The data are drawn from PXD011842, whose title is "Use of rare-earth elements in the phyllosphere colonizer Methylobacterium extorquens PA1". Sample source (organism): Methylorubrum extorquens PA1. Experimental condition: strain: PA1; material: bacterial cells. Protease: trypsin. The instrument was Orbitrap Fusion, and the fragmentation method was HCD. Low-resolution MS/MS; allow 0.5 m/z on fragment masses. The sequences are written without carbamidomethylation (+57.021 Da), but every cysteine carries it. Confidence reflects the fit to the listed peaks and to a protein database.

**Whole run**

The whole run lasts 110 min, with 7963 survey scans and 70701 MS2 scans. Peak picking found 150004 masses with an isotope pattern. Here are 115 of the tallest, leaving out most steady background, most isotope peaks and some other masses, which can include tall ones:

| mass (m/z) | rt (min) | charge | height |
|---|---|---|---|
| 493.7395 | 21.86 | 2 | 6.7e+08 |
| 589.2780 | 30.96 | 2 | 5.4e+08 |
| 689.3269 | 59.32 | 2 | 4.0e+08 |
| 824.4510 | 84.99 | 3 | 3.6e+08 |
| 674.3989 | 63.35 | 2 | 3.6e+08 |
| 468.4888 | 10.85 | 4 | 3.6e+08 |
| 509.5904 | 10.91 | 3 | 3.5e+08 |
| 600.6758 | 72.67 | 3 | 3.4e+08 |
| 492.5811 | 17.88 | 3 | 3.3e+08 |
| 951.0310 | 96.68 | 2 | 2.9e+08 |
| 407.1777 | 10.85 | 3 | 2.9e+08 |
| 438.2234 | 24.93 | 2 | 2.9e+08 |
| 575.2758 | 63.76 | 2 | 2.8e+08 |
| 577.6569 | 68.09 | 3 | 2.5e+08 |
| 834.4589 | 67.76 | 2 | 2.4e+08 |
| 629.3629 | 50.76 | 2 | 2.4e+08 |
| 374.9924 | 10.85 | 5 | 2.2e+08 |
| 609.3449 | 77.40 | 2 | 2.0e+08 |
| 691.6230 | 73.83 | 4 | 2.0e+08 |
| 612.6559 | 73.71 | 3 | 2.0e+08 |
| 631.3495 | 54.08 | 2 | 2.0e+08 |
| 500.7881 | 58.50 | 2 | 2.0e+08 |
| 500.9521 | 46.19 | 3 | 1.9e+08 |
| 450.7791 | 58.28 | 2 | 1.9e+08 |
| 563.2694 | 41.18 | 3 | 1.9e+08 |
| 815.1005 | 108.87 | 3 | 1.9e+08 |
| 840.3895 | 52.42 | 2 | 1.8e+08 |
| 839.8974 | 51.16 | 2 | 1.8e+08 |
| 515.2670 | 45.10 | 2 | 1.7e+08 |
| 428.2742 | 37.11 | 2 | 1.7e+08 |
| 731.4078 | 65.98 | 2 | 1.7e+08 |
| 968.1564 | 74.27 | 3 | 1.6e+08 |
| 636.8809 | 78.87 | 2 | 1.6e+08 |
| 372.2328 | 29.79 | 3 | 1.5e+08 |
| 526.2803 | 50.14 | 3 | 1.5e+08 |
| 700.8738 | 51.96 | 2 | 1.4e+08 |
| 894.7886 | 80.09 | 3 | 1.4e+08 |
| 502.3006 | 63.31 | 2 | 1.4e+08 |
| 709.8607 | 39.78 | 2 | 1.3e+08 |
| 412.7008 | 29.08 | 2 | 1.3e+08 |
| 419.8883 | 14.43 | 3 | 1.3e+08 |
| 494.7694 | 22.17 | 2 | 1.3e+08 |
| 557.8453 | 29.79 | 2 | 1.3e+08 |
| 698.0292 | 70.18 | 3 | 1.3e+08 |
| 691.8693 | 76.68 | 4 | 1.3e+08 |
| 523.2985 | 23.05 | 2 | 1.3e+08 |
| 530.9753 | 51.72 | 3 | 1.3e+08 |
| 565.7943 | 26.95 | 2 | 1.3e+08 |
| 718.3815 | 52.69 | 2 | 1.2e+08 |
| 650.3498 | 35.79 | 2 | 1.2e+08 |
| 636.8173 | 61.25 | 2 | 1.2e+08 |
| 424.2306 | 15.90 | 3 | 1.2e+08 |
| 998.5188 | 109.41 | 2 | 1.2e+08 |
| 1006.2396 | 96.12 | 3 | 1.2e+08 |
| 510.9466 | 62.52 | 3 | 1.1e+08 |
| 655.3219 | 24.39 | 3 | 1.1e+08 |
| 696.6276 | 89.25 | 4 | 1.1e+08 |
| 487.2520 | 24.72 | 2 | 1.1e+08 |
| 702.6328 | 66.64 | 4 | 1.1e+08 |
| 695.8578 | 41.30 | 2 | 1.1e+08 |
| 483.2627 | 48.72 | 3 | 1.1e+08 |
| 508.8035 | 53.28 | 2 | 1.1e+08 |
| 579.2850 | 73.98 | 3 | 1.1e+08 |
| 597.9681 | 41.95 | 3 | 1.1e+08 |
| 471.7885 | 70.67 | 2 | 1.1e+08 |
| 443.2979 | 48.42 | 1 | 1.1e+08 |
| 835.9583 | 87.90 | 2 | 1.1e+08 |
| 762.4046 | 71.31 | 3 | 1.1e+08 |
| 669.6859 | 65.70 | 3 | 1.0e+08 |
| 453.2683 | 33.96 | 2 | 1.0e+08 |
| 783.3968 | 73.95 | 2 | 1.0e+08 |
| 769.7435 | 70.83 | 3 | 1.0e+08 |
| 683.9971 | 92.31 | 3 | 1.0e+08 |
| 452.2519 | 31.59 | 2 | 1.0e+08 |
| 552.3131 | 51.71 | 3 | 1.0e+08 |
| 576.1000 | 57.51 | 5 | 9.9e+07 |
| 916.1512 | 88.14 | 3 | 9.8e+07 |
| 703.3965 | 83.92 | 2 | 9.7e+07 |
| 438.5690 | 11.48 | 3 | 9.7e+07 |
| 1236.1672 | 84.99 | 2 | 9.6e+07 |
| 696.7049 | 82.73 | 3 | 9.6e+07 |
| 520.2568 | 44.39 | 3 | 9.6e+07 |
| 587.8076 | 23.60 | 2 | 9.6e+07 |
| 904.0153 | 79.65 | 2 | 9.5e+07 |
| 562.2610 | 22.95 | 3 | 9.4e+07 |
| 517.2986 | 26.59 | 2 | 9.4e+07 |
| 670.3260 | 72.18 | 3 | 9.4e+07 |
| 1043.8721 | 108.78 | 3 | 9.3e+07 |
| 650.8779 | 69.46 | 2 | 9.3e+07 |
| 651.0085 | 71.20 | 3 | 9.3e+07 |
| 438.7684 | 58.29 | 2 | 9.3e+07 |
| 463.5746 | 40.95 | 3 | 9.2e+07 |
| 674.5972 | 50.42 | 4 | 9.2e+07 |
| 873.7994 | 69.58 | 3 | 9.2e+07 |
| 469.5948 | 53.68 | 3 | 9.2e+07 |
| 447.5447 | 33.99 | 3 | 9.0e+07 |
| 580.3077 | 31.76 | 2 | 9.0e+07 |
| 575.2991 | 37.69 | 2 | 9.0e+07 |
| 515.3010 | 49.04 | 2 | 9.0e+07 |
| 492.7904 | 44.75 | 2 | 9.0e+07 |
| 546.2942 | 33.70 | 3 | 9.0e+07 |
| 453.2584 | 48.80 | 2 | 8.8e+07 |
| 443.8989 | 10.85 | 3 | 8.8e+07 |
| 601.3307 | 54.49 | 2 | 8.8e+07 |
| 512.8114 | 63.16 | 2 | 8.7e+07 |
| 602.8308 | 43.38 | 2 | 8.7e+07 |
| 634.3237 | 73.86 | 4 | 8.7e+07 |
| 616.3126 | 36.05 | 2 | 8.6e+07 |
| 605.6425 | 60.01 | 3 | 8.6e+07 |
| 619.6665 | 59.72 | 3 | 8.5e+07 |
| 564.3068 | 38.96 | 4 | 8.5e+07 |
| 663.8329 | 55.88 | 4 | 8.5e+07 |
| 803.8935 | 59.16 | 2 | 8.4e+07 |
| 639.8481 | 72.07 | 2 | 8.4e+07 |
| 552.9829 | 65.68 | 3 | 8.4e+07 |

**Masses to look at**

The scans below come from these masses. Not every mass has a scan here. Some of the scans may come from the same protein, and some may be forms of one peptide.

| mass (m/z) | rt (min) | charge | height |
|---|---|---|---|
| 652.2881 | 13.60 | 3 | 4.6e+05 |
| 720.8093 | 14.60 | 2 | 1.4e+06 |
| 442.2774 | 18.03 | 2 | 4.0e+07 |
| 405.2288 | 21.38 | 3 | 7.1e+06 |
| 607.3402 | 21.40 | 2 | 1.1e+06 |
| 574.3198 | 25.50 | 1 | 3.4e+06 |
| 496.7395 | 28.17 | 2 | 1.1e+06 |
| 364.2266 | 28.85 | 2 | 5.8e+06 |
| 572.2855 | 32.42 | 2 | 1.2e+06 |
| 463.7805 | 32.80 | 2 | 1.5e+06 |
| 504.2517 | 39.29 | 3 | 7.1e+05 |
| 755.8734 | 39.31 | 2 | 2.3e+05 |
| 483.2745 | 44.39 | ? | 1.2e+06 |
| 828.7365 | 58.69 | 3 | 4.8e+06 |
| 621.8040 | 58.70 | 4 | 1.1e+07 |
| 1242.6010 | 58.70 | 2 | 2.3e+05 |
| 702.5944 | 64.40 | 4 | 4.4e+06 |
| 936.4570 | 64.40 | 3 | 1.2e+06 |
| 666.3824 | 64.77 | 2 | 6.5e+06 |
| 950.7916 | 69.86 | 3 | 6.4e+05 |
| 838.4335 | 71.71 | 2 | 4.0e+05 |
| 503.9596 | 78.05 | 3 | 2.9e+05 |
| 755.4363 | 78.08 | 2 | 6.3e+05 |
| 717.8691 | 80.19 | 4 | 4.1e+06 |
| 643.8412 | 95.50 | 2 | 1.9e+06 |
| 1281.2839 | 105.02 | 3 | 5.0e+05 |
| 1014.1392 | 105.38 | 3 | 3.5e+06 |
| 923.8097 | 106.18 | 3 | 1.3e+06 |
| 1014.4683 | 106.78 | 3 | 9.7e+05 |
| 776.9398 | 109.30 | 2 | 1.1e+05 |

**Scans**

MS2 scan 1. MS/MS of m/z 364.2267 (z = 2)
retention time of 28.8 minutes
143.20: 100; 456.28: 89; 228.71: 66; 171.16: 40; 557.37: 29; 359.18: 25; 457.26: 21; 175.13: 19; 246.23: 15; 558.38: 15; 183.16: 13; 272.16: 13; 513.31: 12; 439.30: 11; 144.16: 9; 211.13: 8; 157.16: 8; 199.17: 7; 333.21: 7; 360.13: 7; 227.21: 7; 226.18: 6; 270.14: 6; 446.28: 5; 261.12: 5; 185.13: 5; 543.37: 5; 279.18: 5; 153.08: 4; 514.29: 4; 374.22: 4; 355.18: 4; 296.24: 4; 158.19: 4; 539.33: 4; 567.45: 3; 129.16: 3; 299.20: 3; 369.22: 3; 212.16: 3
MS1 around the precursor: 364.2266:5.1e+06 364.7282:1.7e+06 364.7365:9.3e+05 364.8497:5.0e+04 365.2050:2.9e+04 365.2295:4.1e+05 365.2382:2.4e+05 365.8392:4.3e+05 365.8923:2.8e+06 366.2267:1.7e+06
Peaks accounted for:
  143.20 a2
  456.28 y4
  228.71 y4(2+)
  171.16 b2
  557.37 y5
  359.18 y3
  457.26 y4+i
  175.13 y1
  246.23 y2
  272.16 b3
  439.30 y4-NH3
  157.16 y1-H2O
  360.13 y3+i
  279.18 y5(2+)
  153.08 b2-H2O
  539.33 y5-H2O
  369.22 b4
Best hit: GITPLAR
Confidence in the match: confident

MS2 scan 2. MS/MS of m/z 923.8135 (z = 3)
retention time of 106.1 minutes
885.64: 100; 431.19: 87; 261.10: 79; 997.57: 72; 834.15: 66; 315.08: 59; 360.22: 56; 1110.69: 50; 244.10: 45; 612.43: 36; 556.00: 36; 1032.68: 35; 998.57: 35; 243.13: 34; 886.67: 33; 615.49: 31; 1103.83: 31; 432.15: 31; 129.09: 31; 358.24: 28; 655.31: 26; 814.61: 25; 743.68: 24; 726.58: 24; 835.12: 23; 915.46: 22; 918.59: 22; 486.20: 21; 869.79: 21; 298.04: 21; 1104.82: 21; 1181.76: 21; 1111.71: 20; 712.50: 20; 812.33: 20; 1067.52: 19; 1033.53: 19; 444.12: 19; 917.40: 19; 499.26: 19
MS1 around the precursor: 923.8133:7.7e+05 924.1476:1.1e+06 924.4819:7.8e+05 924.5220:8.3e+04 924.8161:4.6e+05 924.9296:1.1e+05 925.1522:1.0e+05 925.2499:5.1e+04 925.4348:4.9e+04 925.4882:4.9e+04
Peaks accounted for:
  885.64 y9
  431.19 y4
  261.10 y2
  997.57 b9
  834.15 b15(2+)
  360.22 y3
  1110.69 b10
  612.43 b11(2+)
  556.00 b10(2+)
  1032.68 y10
  998.57 b9+i
  886.67 y9+i
  615.49 y6
  1103.83 y11
  432.15 y4+i
  358.24 b3
  814.61 y8
  743.68 y7
  726.58 y7-NH3
  486.20 b4
  869.79 b16(2+)
  1104.82 y11+i
  1111.71 b10+i
  712.50 b13(2+)
  1033.53 y10+i
  499.26 b9(2+)
Best hit: [Carbamyl]-AGWKPADLDLIEANEAFAAQALAVNK
Confidence in the match: leaning

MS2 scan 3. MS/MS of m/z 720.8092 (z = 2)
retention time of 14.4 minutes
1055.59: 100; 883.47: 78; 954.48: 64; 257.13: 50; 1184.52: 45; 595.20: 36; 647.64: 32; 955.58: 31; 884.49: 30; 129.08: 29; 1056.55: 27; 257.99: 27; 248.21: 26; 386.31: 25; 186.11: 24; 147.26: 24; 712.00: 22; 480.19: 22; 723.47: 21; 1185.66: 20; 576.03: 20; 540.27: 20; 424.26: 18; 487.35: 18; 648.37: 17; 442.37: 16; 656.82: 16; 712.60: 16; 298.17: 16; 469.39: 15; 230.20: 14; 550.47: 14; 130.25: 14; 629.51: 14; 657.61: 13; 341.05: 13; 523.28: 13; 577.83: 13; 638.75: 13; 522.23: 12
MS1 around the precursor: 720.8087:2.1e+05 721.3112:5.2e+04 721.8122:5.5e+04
Peaks accounted for:
  1055.59 y9
  883.47 y7
  954.48 y8
  257.13 b3
  1184.52 y10
  595.20 y5
  955.58 y8+i
  884.49 y7+i
  129.08 b2
  1056.55 y9+i
  248.21 y2
  386.31 b4
  147.26 y1
  712.00 prec-H2O(2+)
  480.19 y4
  723.47 y6
  1185.66 y10+i
  540.27 b6-H2O
  487.35 b5
  442.37 y7(2+)
  656.82 y11(2+)
  469.39 b5-H2O
  230.20 y2-H2O
Best hit: AGQETACQDTMTK
Confidence in the match: confident

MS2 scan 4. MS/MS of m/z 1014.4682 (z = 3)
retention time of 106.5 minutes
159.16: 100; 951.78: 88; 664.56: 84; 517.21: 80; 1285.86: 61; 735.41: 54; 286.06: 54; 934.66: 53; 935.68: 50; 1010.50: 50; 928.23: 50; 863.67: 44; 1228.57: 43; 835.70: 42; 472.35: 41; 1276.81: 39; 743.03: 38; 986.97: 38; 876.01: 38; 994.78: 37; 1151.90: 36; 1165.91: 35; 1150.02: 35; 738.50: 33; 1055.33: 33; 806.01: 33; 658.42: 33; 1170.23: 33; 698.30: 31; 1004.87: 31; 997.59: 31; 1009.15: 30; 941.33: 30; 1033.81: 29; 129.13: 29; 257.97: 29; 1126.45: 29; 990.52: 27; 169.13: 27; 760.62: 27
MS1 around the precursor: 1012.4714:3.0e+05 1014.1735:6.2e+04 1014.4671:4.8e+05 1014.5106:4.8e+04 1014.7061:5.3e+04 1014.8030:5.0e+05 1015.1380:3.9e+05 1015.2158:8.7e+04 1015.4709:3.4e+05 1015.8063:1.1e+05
Peaks accounted for:
  159.16 W immonium
  951.78 y17(2+)
  664.56 y5
  517.21 y4
  1285.86 y23(2+)
  735.41 y6
  934.66 y8
  863.67 y7
  1228.57 y22(2+)
  472.35 b4
  1276.81 y11
  658.42 b6
  1004.87 b18(2+)
  1033.81 y9
Best hit: DGLWDAFN[Deamidated]GYHMGQTAENVAQAFQLTR
Confidence in the match: tentative
Close rivals: DGLWDAFNGYHMGQ[Deamidated]TAENVAQAFQLTR [doubtful]; DGLWDAFNGYHMGQTAEN[Deamidated]VAQAFQLTR [doubtful]
Positional isomers that this scan does not fully resolve.

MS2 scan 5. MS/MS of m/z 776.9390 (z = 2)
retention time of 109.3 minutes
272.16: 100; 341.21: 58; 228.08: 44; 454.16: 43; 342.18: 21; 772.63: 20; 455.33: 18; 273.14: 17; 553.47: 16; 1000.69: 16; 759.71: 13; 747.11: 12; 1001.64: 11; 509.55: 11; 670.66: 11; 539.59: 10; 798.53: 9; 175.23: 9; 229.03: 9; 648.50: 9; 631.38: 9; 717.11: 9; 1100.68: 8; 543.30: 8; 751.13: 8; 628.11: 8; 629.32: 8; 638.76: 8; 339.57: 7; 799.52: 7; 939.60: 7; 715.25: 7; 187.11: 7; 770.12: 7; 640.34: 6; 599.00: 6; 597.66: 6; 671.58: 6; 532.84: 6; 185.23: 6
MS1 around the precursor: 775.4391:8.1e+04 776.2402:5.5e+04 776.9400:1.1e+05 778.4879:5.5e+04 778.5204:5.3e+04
Peaks accounted for:
  272.16 y2
  341.21 b3
  228.08 b2
  454.16 b4
  455.33 b4+i
  553.47 b5
  1000.69 y10
  1001.64 y10+i
  670.66 y6
  798.53 y8
  175.23 y1
  640.34 b6
  671.58 y6+i
Best hit: [Carbamyl]-ALLLVSDGAAVIDPR
Confidence in the match: fairly confident

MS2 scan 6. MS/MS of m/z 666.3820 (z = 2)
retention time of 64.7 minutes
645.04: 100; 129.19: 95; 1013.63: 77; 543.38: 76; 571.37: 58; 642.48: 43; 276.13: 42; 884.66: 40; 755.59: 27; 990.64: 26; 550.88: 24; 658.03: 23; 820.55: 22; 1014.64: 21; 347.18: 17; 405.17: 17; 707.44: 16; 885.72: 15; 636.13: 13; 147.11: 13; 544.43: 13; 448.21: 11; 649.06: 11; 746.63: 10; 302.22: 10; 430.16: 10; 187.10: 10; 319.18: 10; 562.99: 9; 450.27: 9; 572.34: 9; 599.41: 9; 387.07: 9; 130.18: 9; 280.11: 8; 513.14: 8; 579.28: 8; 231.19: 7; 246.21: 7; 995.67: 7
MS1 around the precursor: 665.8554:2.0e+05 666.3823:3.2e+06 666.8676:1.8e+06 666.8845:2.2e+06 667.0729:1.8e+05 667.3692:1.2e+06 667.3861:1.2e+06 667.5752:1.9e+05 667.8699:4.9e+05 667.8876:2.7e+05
Peaks accounted for:
  129.19 y1-H2O
  1013.63 y9
  543.38 y5
  571.37 y10(2+)
  642.48 y6
  884.66 y8
  755.59 y7
  1014.64 y9+i
  347.18 y3
  885.72 y8+i
  147.11 y1
  544.43 y5+i
  448.21 b3
  302.22 b2-NH3
  430.16 b3-H2O
  319.18 b2
  246.21 y2
  995.67 y9-H2O
Best hit: [Carbamyl]-FKEEIVPVTVK
Confidence in the match: leaning

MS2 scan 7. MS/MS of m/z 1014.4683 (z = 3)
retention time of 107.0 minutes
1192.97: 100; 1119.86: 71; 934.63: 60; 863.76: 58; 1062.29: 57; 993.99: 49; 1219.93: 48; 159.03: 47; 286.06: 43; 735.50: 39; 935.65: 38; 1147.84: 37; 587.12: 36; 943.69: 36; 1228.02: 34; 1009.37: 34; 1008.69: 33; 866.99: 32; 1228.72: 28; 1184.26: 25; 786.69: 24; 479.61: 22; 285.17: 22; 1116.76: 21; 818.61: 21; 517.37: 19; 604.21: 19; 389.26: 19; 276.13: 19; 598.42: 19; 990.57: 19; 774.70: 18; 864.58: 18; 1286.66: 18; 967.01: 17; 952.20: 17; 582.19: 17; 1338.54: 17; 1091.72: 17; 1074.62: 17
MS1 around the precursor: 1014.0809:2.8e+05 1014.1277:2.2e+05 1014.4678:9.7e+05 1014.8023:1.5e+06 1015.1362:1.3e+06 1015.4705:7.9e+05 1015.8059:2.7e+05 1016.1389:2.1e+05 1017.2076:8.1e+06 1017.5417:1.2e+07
Peaks accounted for:
  1192.97 y21(2+)
  934.63 y8
  863.76 y7
  159.03 W immonium
  286.06 b3
  735.50 y6
  935.65 y8+i
  1147.84 y10
  587.12 b5
  1228.02 y22(2+)
  1008.69 prec-H2O(3+)
  517.37 y4
  389.26 y3
  276.13 y2
  864.58 y7+i
Best hit: DGLWDAFN[Deamidated]GYHMGQTAENVAQAFQLTR
Confidence in the match: doubtful
Close rivals: DGLWDAFNGYHMGQ[Deamidated]TAENVAQAFQLTR [doubtful]; DGLWDAFNGYHMGQTAEN[Deamidated]VAQAFQLTR [doubtful]
Positional isomers that this scan does not fully resolve.

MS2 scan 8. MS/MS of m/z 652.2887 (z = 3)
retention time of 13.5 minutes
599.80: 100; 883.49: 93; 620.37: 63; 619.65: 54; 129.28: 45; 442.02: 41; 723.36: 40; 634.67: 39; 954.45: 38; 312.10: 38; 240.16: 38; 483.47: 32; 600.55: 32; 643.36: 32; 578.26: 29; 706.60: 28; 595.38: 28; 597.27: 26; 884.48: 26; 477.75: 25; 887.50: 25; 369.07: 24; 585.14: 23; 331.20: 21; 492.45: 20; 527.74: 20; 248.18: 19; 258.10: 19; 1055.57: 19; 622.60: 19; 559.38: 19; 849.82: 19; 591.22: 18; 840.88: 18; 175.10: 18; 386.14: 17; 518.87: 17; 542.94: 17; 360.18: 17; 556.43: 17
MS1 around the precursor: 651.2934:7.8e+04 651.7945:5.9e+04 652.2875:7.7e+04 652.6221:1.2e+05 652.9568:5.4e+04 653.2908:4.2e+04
Compared with scan 3, the neutral mass is about 514.24 Da heavier. Recurring here: that scan's y2, y5, y6, y7, y8 and y9. Moved by the same mass: that scan's b2 to 643.36 (b6 here).
Peaks accounted for:
  883.49 y7
  723.36 y6
  954.45 y8
  240.16 b2-H2O
  643.36 b6
  578.26 y5-NH3
  595.38 y5
  884.48 y7+i
  477.75 y8(2+)
  492.45 b9-H2O(2+)
  248.18 y2
  258.10 b2 or b4(2+)
  1055.57 y9
  849.82 y15(2+)
  386.14 b7(2+)
Best hit: EQEKAGQETACQDTMTK
Confidence in the match: confident

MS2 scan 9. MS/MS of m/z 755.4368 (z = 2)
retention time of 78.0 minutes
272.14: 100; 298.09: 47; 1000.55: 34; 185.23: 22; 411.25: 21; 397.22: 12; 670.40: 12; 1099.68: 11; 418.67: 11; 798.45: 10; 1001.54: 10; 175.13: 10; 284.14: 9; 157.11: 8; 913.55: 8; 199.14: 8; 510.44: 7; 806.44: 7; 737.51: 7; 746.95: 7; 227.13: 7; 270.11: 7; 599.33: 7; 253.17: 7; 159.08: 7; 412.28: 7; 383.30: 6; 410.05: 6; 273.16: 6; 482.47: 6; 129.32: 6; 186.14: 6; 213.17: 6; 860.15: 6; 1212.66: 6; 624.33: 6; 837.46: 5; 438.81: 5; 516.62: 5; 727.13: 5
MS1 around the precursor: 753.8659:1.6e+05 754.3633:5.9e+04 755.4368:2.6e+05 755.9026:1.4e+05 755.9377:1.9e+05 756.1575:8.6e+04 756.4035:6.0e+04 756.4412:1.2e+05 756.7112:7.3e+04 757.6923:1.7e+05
Relative to scan 5, the neutral mass is about 43.00 Da lighter. Recurring here: scan 5's y1, y2, y6, y8 and y10. Moved by the same mass: that scan's b2 to 185.23, b3 to 298.09, b4 to 411.25, b5 to 510.44.
Peaks accounted for:
  272.14 y2
  298.09 b3
  1000.55 y10
  185.23 b2
  411.25 b4
  670.40 y6
  1099.68 y11
  798.45 y8
  1001.54 y10+i
  175.13 y1
  157.11 a2 or y1-H2O
  913.55 y9
  510.44 b5
  270.11 a3
  599.33 y5
  412.28 b4+i
  383.30 a4
  482.47 a5
  1212.66 y12
Best hit: ALLLVSDGAAVIDPR
Confidence in the match: confident

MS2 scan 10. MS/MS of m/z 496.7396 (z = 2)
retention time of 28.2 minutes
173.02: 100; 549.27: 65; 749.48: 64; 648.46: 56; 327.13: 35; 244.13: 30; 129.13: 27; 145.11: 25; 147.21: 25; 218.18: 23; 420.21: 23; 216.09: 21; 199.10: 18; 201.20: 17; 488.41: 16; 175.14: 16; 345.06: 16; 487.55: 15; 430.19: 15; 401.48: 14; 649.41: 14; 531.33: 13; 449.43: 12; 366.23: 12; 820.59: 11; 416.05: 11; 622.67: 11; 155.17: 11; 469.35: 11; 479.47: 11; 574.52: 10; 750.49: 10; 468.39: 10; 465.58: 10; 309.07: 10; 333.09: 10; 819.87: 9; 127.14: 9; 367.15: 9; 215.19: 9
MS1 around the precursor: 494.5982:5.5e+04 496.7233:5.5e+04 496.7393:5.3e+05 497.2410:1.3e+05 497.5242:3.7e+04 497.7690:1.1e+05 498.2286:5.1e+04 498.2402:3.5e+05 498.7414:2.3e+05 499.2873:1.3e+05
Peaks accounted for:
  173.02 b2
  549.27 y5
  749.48 y7
  648.46 y6
  327.13 b4-H2O
  244.13 b3
  129.13 y1-H2O
  145.11 a2
  147.21 y1
  218.18 y2
  420.21 y4
  216.09 a3
  201.20 y2-NH3
  345.06 b4
  649.41 y6+i
  531.33 y5-H2O
  820.59 y8
  155.17 b2-H2O
  750.49 y7+i
Best hit: DGATVEAMAK
Confidence in the match: confident

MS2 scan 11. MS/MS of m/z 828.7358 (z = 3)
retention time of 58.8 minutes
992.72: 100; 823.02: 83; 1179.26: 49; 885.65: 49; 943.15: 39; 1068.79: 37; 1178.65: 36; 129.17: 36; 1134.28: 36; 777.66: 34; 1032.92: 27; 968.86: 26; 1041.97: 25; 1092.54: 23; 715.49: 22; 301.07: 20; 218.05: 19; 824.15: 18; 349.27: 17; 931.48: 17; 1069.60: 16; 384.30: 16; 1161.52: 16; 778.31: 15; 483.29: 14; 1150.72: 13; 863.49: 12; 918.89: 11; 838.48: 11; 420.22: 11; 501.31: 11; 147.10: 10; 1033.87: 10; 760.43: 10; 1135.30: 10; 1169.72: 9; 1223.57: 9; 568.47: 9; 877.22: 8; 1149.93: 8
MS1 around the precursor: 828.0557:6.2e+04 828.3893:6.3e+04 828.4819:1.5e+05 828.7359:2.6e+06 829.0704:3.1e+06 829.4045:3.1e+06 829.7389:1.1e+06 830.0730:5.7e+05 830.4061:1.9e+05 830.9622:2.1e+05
Relative to scan 10, this peptide measures about 1491.72 Da heavier. Recurring here: scan 10's y1, y2 and y4.
Peaks accounted for:
  992.72 y18(2+) or y10
  823.02 prec-H2O(3+)
  885.65 y16(2+)
  943.15 y17(2+)
  1068.79 b20(2+)
  1178.65 y22(2+)
  129.17 y1-H2O
  1134.28 b21(2+)
  777.66 y14(2+)
  1032.92 b19(2+) or y19-H2O(2+)
  968.86 b18(2+)
  1041.97 y19(2+)
  1092.54 y20(2+)
  715.49 b7
  301.07 b3 or b6(2+)
  218.05 y2
  349.27 y3
  931.48 b9
  384.30 b4-H2O
  483.29 b5-H2O
  918.89 b17(2+)
  420.22 y4
  501.31 b5
  147.10 y1
  1169.72 b22(2+) or y22-H2O(2+)
  1223.57 b11
  1149.93 y21(2+)
Best hit: KGDTVVDTDEYIRDGATVEAMAK
Confidence in the match: confident

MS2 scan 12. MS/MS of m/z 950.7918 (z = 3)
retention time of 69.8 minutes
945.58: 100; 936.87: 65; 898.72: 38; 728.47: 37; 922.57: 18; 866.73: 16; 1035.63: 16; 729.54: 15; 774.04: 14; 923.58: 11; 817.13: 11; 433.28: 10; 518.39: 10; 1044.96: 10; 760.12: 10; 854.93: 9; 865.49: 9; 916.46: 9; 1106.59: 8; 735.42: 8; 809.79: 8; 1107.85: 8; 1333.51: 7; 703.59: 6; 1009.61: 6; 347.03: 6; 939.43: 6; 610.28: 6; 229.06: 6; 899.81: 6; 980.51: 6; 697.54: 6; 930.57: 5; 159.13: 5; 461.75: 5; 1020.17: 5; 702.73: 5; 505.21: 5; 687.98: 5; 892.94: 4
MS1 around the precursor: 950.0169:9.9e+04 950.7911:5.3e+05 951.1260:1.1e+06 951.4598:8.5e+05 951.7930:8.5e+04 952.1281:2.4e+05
Peaks accounted for:
  728.47 y8
  922.57 y10
  866.73 y19(2+)
  1035.63 y11
  729.54 y8+i
  923.58 y10+i
  433.28 y9(2+)
  518.39 y6
  1044.96 y22(2+)
  760.12 y17(2+)
  854.93 y26(3+)
  865.49 y9
  916.46 y20(2+)
  1106.59 y12
  809.79 y18(2+)
  347.03 b3
  461.75 y10(2+)
  505.21 a4
Best hit: [Carbamyl]-DMGWDDEKVNVNGGAIAIGHPIGASGAR
Confidence in the match: leaning

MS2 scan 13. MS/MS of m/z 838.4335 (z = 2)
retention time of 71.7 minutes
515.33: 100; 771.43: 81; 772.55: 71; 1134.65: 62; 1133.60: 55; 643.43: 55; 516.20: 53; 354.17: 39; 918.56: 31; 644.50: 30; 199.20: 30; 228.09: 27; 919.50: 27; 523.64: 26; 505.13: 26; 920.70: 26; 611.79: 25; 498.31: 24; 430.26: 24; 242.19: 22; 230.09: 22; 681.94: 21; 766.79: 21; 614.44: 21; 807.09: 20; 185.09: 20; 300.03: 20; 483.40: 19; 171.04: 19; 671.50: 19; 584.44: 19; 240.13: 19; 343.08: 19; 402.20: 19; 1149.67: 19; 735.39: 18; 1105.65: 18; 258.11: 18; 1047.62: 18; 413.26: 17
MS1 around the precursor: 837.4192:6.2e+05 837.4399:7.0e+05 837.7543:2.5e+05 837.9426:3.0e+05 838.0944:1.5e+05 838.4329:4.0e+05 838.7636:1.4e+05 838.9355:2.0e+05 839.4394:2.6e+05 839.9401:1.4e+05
Peaks accounted for:
  515.33 y5
  771.43 y9
  1133.60 y12
  643.43 y7
  918.56 y10
  644.50 y7+i
  228.09 b3
  498.31 y5-NH3
  430.26 b5
  171.04 b2
  402.20 a5
  413.26 b5-NH3
Best hit: GLGMALSQFGAGAPGVSR
Confidence in the match: confident

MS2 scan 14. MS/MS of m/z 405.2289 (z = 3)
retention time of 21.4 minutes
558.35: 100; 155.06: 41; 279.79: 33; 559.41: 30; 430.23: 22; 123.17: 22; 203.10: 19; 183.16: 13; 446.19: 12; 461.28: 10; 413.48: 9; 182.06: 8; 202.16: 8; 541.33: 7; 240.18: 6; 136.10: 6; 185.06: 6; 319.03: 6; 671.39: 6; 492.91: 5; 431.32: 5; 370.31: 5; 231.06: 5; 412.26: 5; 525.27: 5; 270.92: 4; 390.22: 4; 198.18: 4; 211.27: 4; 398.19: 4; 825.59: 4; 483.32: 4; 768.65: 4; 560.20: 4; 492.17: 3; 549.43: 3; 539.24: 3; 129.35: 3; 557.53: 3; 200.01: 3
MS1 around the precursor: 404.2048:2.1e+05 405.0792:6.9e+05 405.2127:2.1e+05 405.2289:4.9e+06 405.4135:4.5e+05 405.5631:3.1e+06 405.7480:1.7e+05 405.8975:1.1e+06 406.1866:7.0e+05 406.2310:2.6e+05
Peaks accounted for:
  558.35 y5
  279.79 y5(2+)
  559.41 y5+i
  203.10 a2
  446.19 b5
  461.28 y4
  413.48 y8(2+)
  541.33 y5-NH3
  671.39 y6
  231.06 b2
  390.22 y3
  825.59 y8
  483.32 y10-H2O(2+)
Best hit: VMGTGPIPASRK
Confidence in the match: confident

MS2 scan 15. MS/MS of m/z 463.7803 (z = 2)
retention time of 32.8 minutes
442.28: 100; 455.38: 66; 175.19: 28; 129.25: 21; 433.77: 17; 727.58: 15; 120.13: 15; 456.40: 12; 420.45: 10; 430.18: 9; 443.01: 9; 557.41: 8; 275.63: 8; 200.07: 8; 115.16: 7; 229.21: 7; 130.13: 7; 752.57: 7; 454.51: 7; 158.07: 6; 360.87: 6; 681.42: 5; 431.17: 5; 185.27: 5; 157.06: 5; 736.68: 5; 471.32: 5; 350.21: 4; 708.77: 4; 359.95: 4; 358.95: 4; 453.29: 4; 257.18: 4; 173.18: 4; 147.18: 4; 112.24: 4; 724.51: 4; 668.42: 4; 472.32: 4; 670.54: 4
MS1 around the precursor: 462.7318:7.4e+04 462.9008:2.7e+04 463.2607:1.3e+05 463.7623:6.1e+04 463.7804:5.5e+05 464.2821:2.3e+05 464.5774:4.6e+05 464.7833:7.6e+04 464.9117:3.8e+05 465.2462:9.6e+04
Relative to scan 1, this peptide measures about 199.11 Da heavier. The peaks in common include scan 1's y1, y4 and y5. Shifted by that mass: scan 1's b3 to 471.32 (b4 here).
Peaks accounted for:
  175.19 y1
  727.58 y7
  456.40 y4
  557.41 y5
  200.07 b1
  752.57 b7
  158.07 y1-NH3
  681.42 b6
  471.32 b4
  453.29 b4-H2O
  257.18 b2
  724.51 a7
  670.54 y6
Best hit: [Carbamyl]-RGITPLAR
Confidence in the match: fairly confident

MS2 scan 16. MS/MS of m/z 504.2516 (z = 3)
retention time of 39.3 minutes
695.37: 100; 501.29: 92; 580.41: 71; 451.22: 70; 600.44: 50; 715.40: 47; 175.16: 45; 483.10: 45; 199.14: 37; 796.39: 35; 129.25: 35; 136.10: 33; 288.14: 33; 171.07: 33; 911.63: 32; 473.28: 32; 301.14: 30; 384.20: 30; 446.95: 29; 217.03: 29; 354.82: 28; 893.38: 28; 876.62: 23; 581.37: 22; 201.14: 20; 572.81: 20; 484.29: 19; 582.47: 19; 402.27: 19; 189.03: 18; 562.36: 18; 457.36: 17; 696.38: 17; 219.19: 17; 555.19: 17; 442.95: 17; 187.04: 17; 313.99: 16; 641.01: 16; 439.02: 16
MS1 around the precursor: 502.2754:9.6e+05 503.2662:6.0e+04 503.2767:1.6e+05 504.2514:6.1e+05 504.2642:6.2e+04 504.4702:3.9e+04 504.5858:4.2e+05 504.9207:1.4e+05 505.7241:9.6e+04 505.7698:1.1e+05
Relative to scan 11, the neutral mass is about 973.45 Da lighter. Shared peaks include scan 11's b5 and b7. Moved by the same mass, divided by the ion's charge: scan 11's y19(2+) to 555.19 (y9(2+) here).
Peaks accounted for:
  695.37 y5
  501.29 b5
  580.41 y4
  451.22 y3
  600.44 b6
  715.40 b7
  175.16 y1
  796.39 y6
  136.10 Y immonium
  288.14 y2
  301.14 b3
  384.20 b4-H2O
  581.37 y4+i
  402.27 b4
  562.36 y4-H2O
  457.36 b9-H2O(2+)
  696.38 y5+i
  555.19 y9(2+)
Best hit: KGDTVVDTDEYIR
Confidence in the match: confident

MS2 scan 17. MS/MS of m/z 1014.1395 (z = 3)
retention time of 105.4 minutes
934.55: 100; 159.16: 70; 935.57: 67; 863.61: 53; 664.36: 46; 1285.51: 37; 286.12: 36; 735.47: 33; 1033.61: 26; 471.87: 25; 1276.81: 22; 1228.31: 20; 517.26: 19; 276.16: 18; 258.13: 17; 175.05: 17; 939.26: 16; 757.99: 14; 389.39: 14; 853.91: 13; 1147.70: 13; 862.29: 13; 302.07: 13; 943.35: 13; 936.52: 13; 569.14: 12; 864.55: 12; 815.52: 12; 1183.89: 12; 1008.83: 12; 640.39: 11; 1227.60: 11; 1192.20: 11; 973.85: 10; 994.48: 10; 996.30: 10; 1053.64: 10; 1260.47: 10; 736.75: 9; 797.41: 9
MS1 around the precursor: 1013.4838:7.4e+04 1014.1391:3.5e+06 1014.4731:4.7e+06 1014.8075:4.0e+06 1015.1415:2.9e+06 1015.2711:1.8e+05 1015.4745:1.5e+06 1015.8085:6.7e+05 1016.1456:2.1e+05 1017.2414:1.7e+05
Peaks accounted for:
  934.55 y8
  159.16 W immonium
  935.57 y8+i
  863.61 y7
  664.36 y5
  1285.51 y23(2+)
  286.12 b3
  735.47 y6
  1033.61 y9
  517.26 y4
  276.16 y2
  258.13 a3 or y2-H2O
  175.05 y1
  389.39 y3
  1147.70 y10
  569.14 b5-H2O
  864.55 y7+i
  640.39 b6-H2O
  1227.60 y22(2+)
  1192.20 y21(2+)
Best hit: DGLWDAFNGYHMGQTAENVAQAFQLTR
Confidence in the match: confident

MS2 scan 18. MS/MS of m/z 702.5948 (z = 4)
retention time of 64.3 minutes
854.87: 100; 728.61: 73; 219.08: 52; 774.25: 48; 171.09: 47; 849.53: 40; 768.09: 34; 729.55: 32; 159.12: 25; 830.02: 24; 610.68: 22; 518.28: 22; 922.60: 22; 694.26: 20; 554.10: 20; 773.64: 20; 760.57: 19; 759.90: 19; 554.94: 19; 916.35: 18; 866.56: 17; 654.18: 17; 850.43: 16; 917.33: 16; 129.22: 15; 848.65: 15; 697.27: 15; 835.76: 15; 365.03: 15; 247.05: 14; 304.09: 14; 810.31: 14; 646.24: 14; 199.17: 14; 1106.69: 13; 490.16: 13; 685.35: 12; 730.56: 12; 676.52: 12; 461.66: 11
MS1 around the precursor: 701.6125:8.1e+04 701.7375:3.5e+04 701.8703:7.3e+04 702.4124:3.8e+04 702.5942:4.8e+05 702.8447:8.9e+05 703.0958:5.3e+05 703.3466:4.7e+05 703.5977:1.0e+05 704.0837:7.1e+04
Peaks accounted for:
  854.87 y26(3+) or b26(3+)
  728.61 y8
  219.08 a2
  849.53 b7
  729.55 y8+i
  159.12 W immonium
  610.68 y13(2+)
  518.28 y6
  922.60 y10
  694.26 b20(3+) or y16-H2O(2+)
  554.10 y12(2+)
  773.64 y24(3+)
  916.35 y20(2+)
  866.56 y19(2+)
  654.18 y21(3+)
  850.43 b7+i
  848.65 y9-NH3 or y26-H2O(3+)
  365.03 y8(2+)
  247.05 b2
  304.09 b3
  646.24 y14(2+)
  1106.69 y12
  490.16 b4
Best hit: DMGWDDEKVNVNGGAIAIGHPIGASGAR
Confidence in the match: confident

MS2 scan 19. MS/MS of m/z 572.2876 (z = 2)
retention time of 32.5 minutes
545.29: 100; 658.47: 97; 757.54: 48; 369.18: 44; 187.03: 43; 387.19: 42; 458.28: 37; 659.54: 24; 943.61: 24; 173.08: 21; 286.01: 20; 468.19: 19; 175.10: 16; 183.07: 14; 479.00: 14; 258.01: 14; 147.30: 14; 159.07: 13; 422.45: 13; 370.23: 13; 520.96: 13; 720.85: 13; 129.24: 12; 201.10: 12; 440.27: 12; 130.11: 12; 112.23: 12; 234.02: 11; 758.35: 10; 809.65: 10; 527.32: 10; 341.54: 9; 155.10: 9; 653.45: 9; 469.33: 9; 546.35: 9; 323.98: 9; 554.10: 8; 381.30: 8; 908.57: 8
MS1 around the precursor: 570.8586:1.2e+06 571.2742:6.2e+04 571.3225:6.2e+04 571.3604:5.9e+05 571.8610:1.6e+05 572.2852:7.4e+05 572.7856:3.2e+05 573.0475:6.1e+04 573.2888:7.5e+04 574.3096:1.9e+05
Peaks accounted for:
  545.29 y5
  658.47 y6
  757.54 y7
  369.18 b4-H2O
  387.19 y3 or b4
  458.28 y4
  659.54 y6+i
  943.61 y9
  173.08 a2
  468.19 b5-H2O
  175.10 y1
  183.07 b2-H2O
  258.01 b3
  370.23 b4-H2O+i
  201.10 b2
  440.27 y4-H2O
  758.35 y7+i
  527.32 y5-H2O
  546.35 y5+i
Best hit: EAGEVLSAPDR
Confidence in the match: confident

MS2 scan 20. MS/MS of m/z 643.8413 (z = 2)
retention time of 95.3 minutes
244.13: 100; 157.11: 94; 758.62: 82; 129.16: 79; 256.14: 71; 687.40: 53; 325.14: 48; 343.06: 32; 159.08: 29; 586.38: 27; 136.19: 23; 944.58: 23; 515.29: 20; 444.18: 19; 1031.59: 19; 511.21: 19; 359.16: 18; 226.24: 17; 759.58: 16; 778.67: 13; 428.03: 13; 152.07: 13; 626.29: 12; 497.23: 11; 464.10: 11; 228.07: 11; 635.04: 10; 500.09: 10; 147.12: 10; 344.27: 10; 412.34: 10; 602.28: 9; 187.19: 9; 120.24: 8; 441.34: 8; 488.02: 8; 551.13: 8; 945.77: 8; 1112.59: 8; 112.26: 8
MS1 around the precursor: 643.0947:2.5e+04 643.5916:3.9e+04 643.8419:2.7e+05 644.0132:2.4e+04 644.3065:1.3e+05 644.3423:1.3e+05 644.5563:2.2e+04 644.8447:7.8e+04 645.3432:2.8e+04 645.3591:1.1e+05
Peaks accounted for:
  244.13 y2
  157.11 b1
  758.62 y8
  129.16 a1
  256.14 b2
  687.40 y7
  325.14 b3-H2O
  343.06 b3
  159.08 W immonium
  586.38 y6
  944.58 y9
  515.29 y5
  1031.59 y10
  511.21 b4-H2O
  359.16 y3
  226.24 y2-H2O
  759.58 y8+i
  497.23 y5-H2O
  228.07 a2
  635.04 prec-H2O(2+)
  147.12 y1
  441.34 y4-NH3
  945.77 y9+i
  1112.59 y11-H2O or a11
Best hit: [Carbamyl]-IVSWATAGVDPK
Confidence in the match: fairly confident

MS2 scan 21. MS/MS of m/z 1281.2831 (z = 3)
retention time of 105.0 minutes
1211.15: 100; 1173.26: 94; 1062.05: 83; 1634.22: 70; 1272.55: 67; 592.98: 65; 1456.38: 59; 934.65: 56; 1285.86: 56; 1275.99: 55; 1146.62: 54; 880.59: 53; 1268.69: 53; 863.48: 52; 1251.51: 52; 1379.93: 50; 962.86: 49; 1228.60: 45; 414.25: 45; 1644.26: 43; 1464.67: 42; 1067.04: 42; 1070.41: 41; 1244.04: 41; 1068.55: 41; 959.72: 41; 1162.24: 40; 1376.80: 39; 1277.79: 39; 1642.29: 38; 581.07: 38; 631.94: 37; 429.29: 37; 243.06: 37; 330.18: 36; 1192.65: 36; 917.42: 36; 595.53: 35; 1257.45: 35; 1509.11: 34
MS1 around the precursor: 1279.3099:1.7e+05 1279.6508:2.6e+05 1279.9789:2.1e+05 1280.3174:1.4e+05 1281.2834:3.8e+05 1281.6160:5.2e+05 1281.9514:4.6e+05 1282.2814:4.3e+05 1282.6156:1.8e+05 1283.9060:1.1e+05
Peaks accounted for:
  1272.55 b11
  934.65 y8
  1285.86 y23(2+)
  863.48 y7
  1244.04 y33(3+)
  429.29 b4
  1192.65 y21(2+)
Best hit: LVDTMIKDGLWDAFN[Deamidated]GYHMGQTAENVAQAFQLTR
Confidence in the match: doubtful
Close rivals: LVDTMIKDGLWDAFNGYHMGQTAEN[Deamidated]VAQAFQLTR [doubtful]
Positional isomers that this scan does not fully resolve.

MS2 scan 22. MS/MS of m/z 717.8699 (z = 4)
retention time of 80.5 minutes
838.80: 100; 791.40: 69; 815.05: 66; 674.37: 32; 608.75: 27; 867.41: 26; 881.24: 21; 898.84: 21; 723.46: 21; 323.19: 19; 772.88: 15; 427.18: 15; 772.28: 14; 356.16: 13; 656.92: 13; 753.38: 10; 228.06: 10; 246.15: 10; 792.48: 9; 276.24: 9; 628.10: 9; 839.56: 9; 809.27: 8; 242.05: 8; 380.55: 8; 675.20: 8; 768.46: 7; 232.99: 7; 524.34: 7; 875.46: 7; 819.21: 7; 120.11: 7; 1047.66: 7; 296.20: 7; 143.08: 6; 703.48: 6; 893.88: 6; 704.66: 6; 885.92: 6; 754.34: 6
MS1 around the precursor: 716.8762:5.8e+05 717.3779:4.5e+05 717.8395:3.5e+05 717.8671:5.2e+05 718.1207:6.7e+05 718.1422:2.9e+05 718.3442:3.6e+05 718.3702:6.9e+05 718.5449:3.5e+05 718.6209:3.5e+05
Peaks accounted for: nothing assigned
Best hit: none found

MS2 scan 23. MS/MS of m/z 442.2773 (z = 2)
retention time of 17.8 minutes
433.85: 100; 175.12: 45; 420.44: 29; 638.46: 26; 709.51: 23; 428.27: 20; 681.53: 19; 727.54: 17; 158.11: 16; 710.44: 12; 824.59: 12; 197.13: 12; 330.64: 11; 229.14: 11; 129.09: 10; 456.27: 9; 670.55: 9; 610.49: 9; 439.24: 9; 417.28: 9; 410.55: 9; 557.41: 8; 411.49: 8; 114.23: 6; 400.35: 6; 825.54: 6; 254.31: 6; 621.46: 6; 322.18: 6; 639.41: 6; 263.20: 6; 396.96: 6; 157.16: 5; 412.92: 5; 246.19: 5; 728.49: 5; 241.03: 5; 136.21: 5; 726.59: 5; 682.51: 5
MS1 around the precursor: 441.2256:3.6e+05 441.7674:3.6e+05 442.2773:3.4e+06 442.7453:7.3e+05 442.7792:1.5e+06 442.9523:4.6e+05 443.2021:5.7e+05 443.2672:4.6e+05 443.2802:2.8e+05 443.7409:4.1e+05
Compared with scan 15, the neutral mass is about 43.01 Da lighter. Shared peaks include that scan's y1, y4, y5, y6 and y7. Moved by the same mass: scan 15's b4 to 428.27, b6 to 638.46, b7 to 709.51.
Peaks accounted for:
  175.12 y1
  638.46 b6
  709.51 b7
  428.27 b4
  681.53 a7
  727.54 y7
  158.11 y1-NH3
  197.13 b2-NH3
  229.14 y2-NH3
  129.09 a1
  456.27 y4
  670.55 y6
  610.49 a6
  439.24 y4-NH3
  557.41 y5
  400.35 a4
  621.46 b6-NH3
  639.41 b6+i
  263.20 b5(2+)
  157.16 y1-H2O
  246.19 y2
  728.49 y7+i
Best hit: RGITPLAR
Confidence in the match: confident

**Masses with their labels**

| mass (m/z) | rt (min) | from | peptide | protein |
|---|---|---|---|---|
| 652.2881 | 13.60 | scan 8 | EQEKAGQETACQDTMTK | Cell envelope biogenesis protein TolA (A0A1P8QVN2) |
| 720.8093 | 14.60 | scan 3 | AGQETACQDTMTK | Cell envelope biogenesis protein TolA (A0A1P8QVN2) |
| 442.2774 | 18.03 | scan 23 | RGITPLAR | Beta-ketothiolase (A0AAX3WAP5) |
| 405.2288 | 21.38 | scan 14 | VMGTGPIPASRK | Beta-ketothiolase (A0AAX3WAP5) |
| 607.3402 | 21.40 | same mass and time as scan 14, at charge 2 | VMGTGPIPASRK | Beta-ketothiolase (A0AAX3WAP5) |
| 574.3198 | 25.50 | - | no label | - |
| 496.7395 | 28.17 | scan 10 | DGATVEAMAK | Beta-ketothiolase (A0AAX3WAP5) |
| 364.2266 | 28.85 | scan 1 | GITPLAR | Beta-ketothiolase (A0AAX3WAP5) |
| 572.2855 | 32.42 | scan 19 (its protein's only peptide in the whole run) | EAGEVLSAPDR | Flagellar FlaF family protein (B7KZ88) (rests on one peptide) |
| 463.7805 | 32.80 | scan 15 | [Carbamyl]-RGITPLAR | Beta-ketothiolase (A0AAX3WAP5) |
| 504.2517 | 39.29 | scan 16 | KGDTVVDTDEYIR | Beta-ketothiolase (A0AAX3WAP5) |
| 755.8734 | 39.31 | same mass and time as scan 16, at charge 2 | KGDTVVDTDEYIR | Beta-ketothiolase (A0AAX3WAP5) |
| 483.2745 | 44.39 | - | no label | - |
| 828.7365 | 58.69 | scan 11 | KGDTVVDTDEYIRDGATVEAMAK | Beta-ketothiolase (A0AAX3WAP5) |
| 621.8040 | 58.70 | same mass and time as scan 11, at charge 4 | KGDTVVDTDEYIRDGATVEAMAK | Beta-ketothiolase (A0AAX3WAP5) |
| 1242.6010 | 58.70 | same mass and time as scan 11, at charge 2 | KGDTVVDTDEYIRDGATVEAMAK | Beta-ketothiolase (A0AAX3WAP5) |
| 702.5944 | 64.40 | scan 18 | DMGWDDEKVNVNGGAIAIGHPIGASGAR | Beta-ketothiolase (A0AAX3WAP5) |
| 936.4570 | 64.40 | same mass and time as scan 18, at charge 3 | DMGWDDEKVNVNGGAIAIGHPIGASGAR | Beta-ketothiolase (A0AAX3WAP5) |
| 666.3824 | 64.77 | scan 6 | [Carbamyl]-FKEEIVPVTVK (uncertain) | Beta-ketothiolase (A0AAX3WAP5), if the peptide is right |
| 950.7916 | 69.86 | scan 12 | [Carbamyl]-DMGWDDEKVNVNGGAIAIGHPIGASGAR (uncertain) | Beta-ketothiolase (A0AAX3WAP5), if the peptide is right |
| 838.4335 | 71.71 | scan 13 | GLGMALSQFGAGAPGVSR | mxaC |
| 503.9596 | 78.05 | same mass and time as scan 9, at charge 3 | ALLLVSDGAAVIDPR | mxaC |
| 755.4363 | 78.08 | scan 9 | ALLLVSDGAAVIDPR | mxaC |
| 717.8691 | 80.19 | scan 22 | no label | - |
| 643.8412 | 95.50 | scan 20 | [Carbamyl]-IVSWATAGVDPK | Beta-ketothiolase (A0AAX3WAP5) |
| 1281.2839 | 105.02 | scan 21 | LVDTMIKDGLWDAFN[Deamidated]GYHMGQTAENVAQAFQLTR (only a guess) | Beta-ketothiolase (A0AAX3WAP5), if the peptide is right |
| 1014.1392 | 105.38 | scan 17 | DGLWDAFNGYHMGQTAENVAQAFQLTR | Beta-ketothiolase (A0AAX3WAP5) |
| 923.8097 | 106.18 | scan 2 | [Carbamyl]-AGWKPADLDLIEANEAFAAQALAVNK (uncertain) | Beta-ketothiolase (A0AAX3WAP5), if the peptide is right |
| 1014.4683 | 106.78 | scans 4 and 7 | DGLWDAFN[Deamidated]GYHMGQTAENVAQAFQLTR (uncertain) | Beta-ketothiolase (A0AAX3WAP5), if the peptide is right |
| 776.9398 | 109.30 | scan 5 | [Carbamyl]-ALLLVSDGAAVIDPR | mxaC |

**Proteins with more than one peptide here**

- Scans 1, 10, 11, 14, 15, 16, 17, 18, 20 and 23: 9 peptides of Beta-ketothiolase (KEC54_19050, A0AAX3WAP5, Methylorubrum extorquens). These scans cover residues 148-174, 210-232, 269-300 and 331-358 of its 394 residues. Scans 2, 4, 6, 7, 12 and 21 may belong here too.
- Scans 3 and 8: 2 peptides of Cell envelope biogenesis protein TolA (KEC54_10485, A0A1P8QVN2, Methylorubrum extorquens). These scans cover residues 94-110 of its 119 residues.
- Scans 5, 9 and 13: 2 peptides of MxaC protein (mxaC, A0A2N9AKN3, Methylorubrum extorquens). These scans cover residues 177-209 of its 355 residues.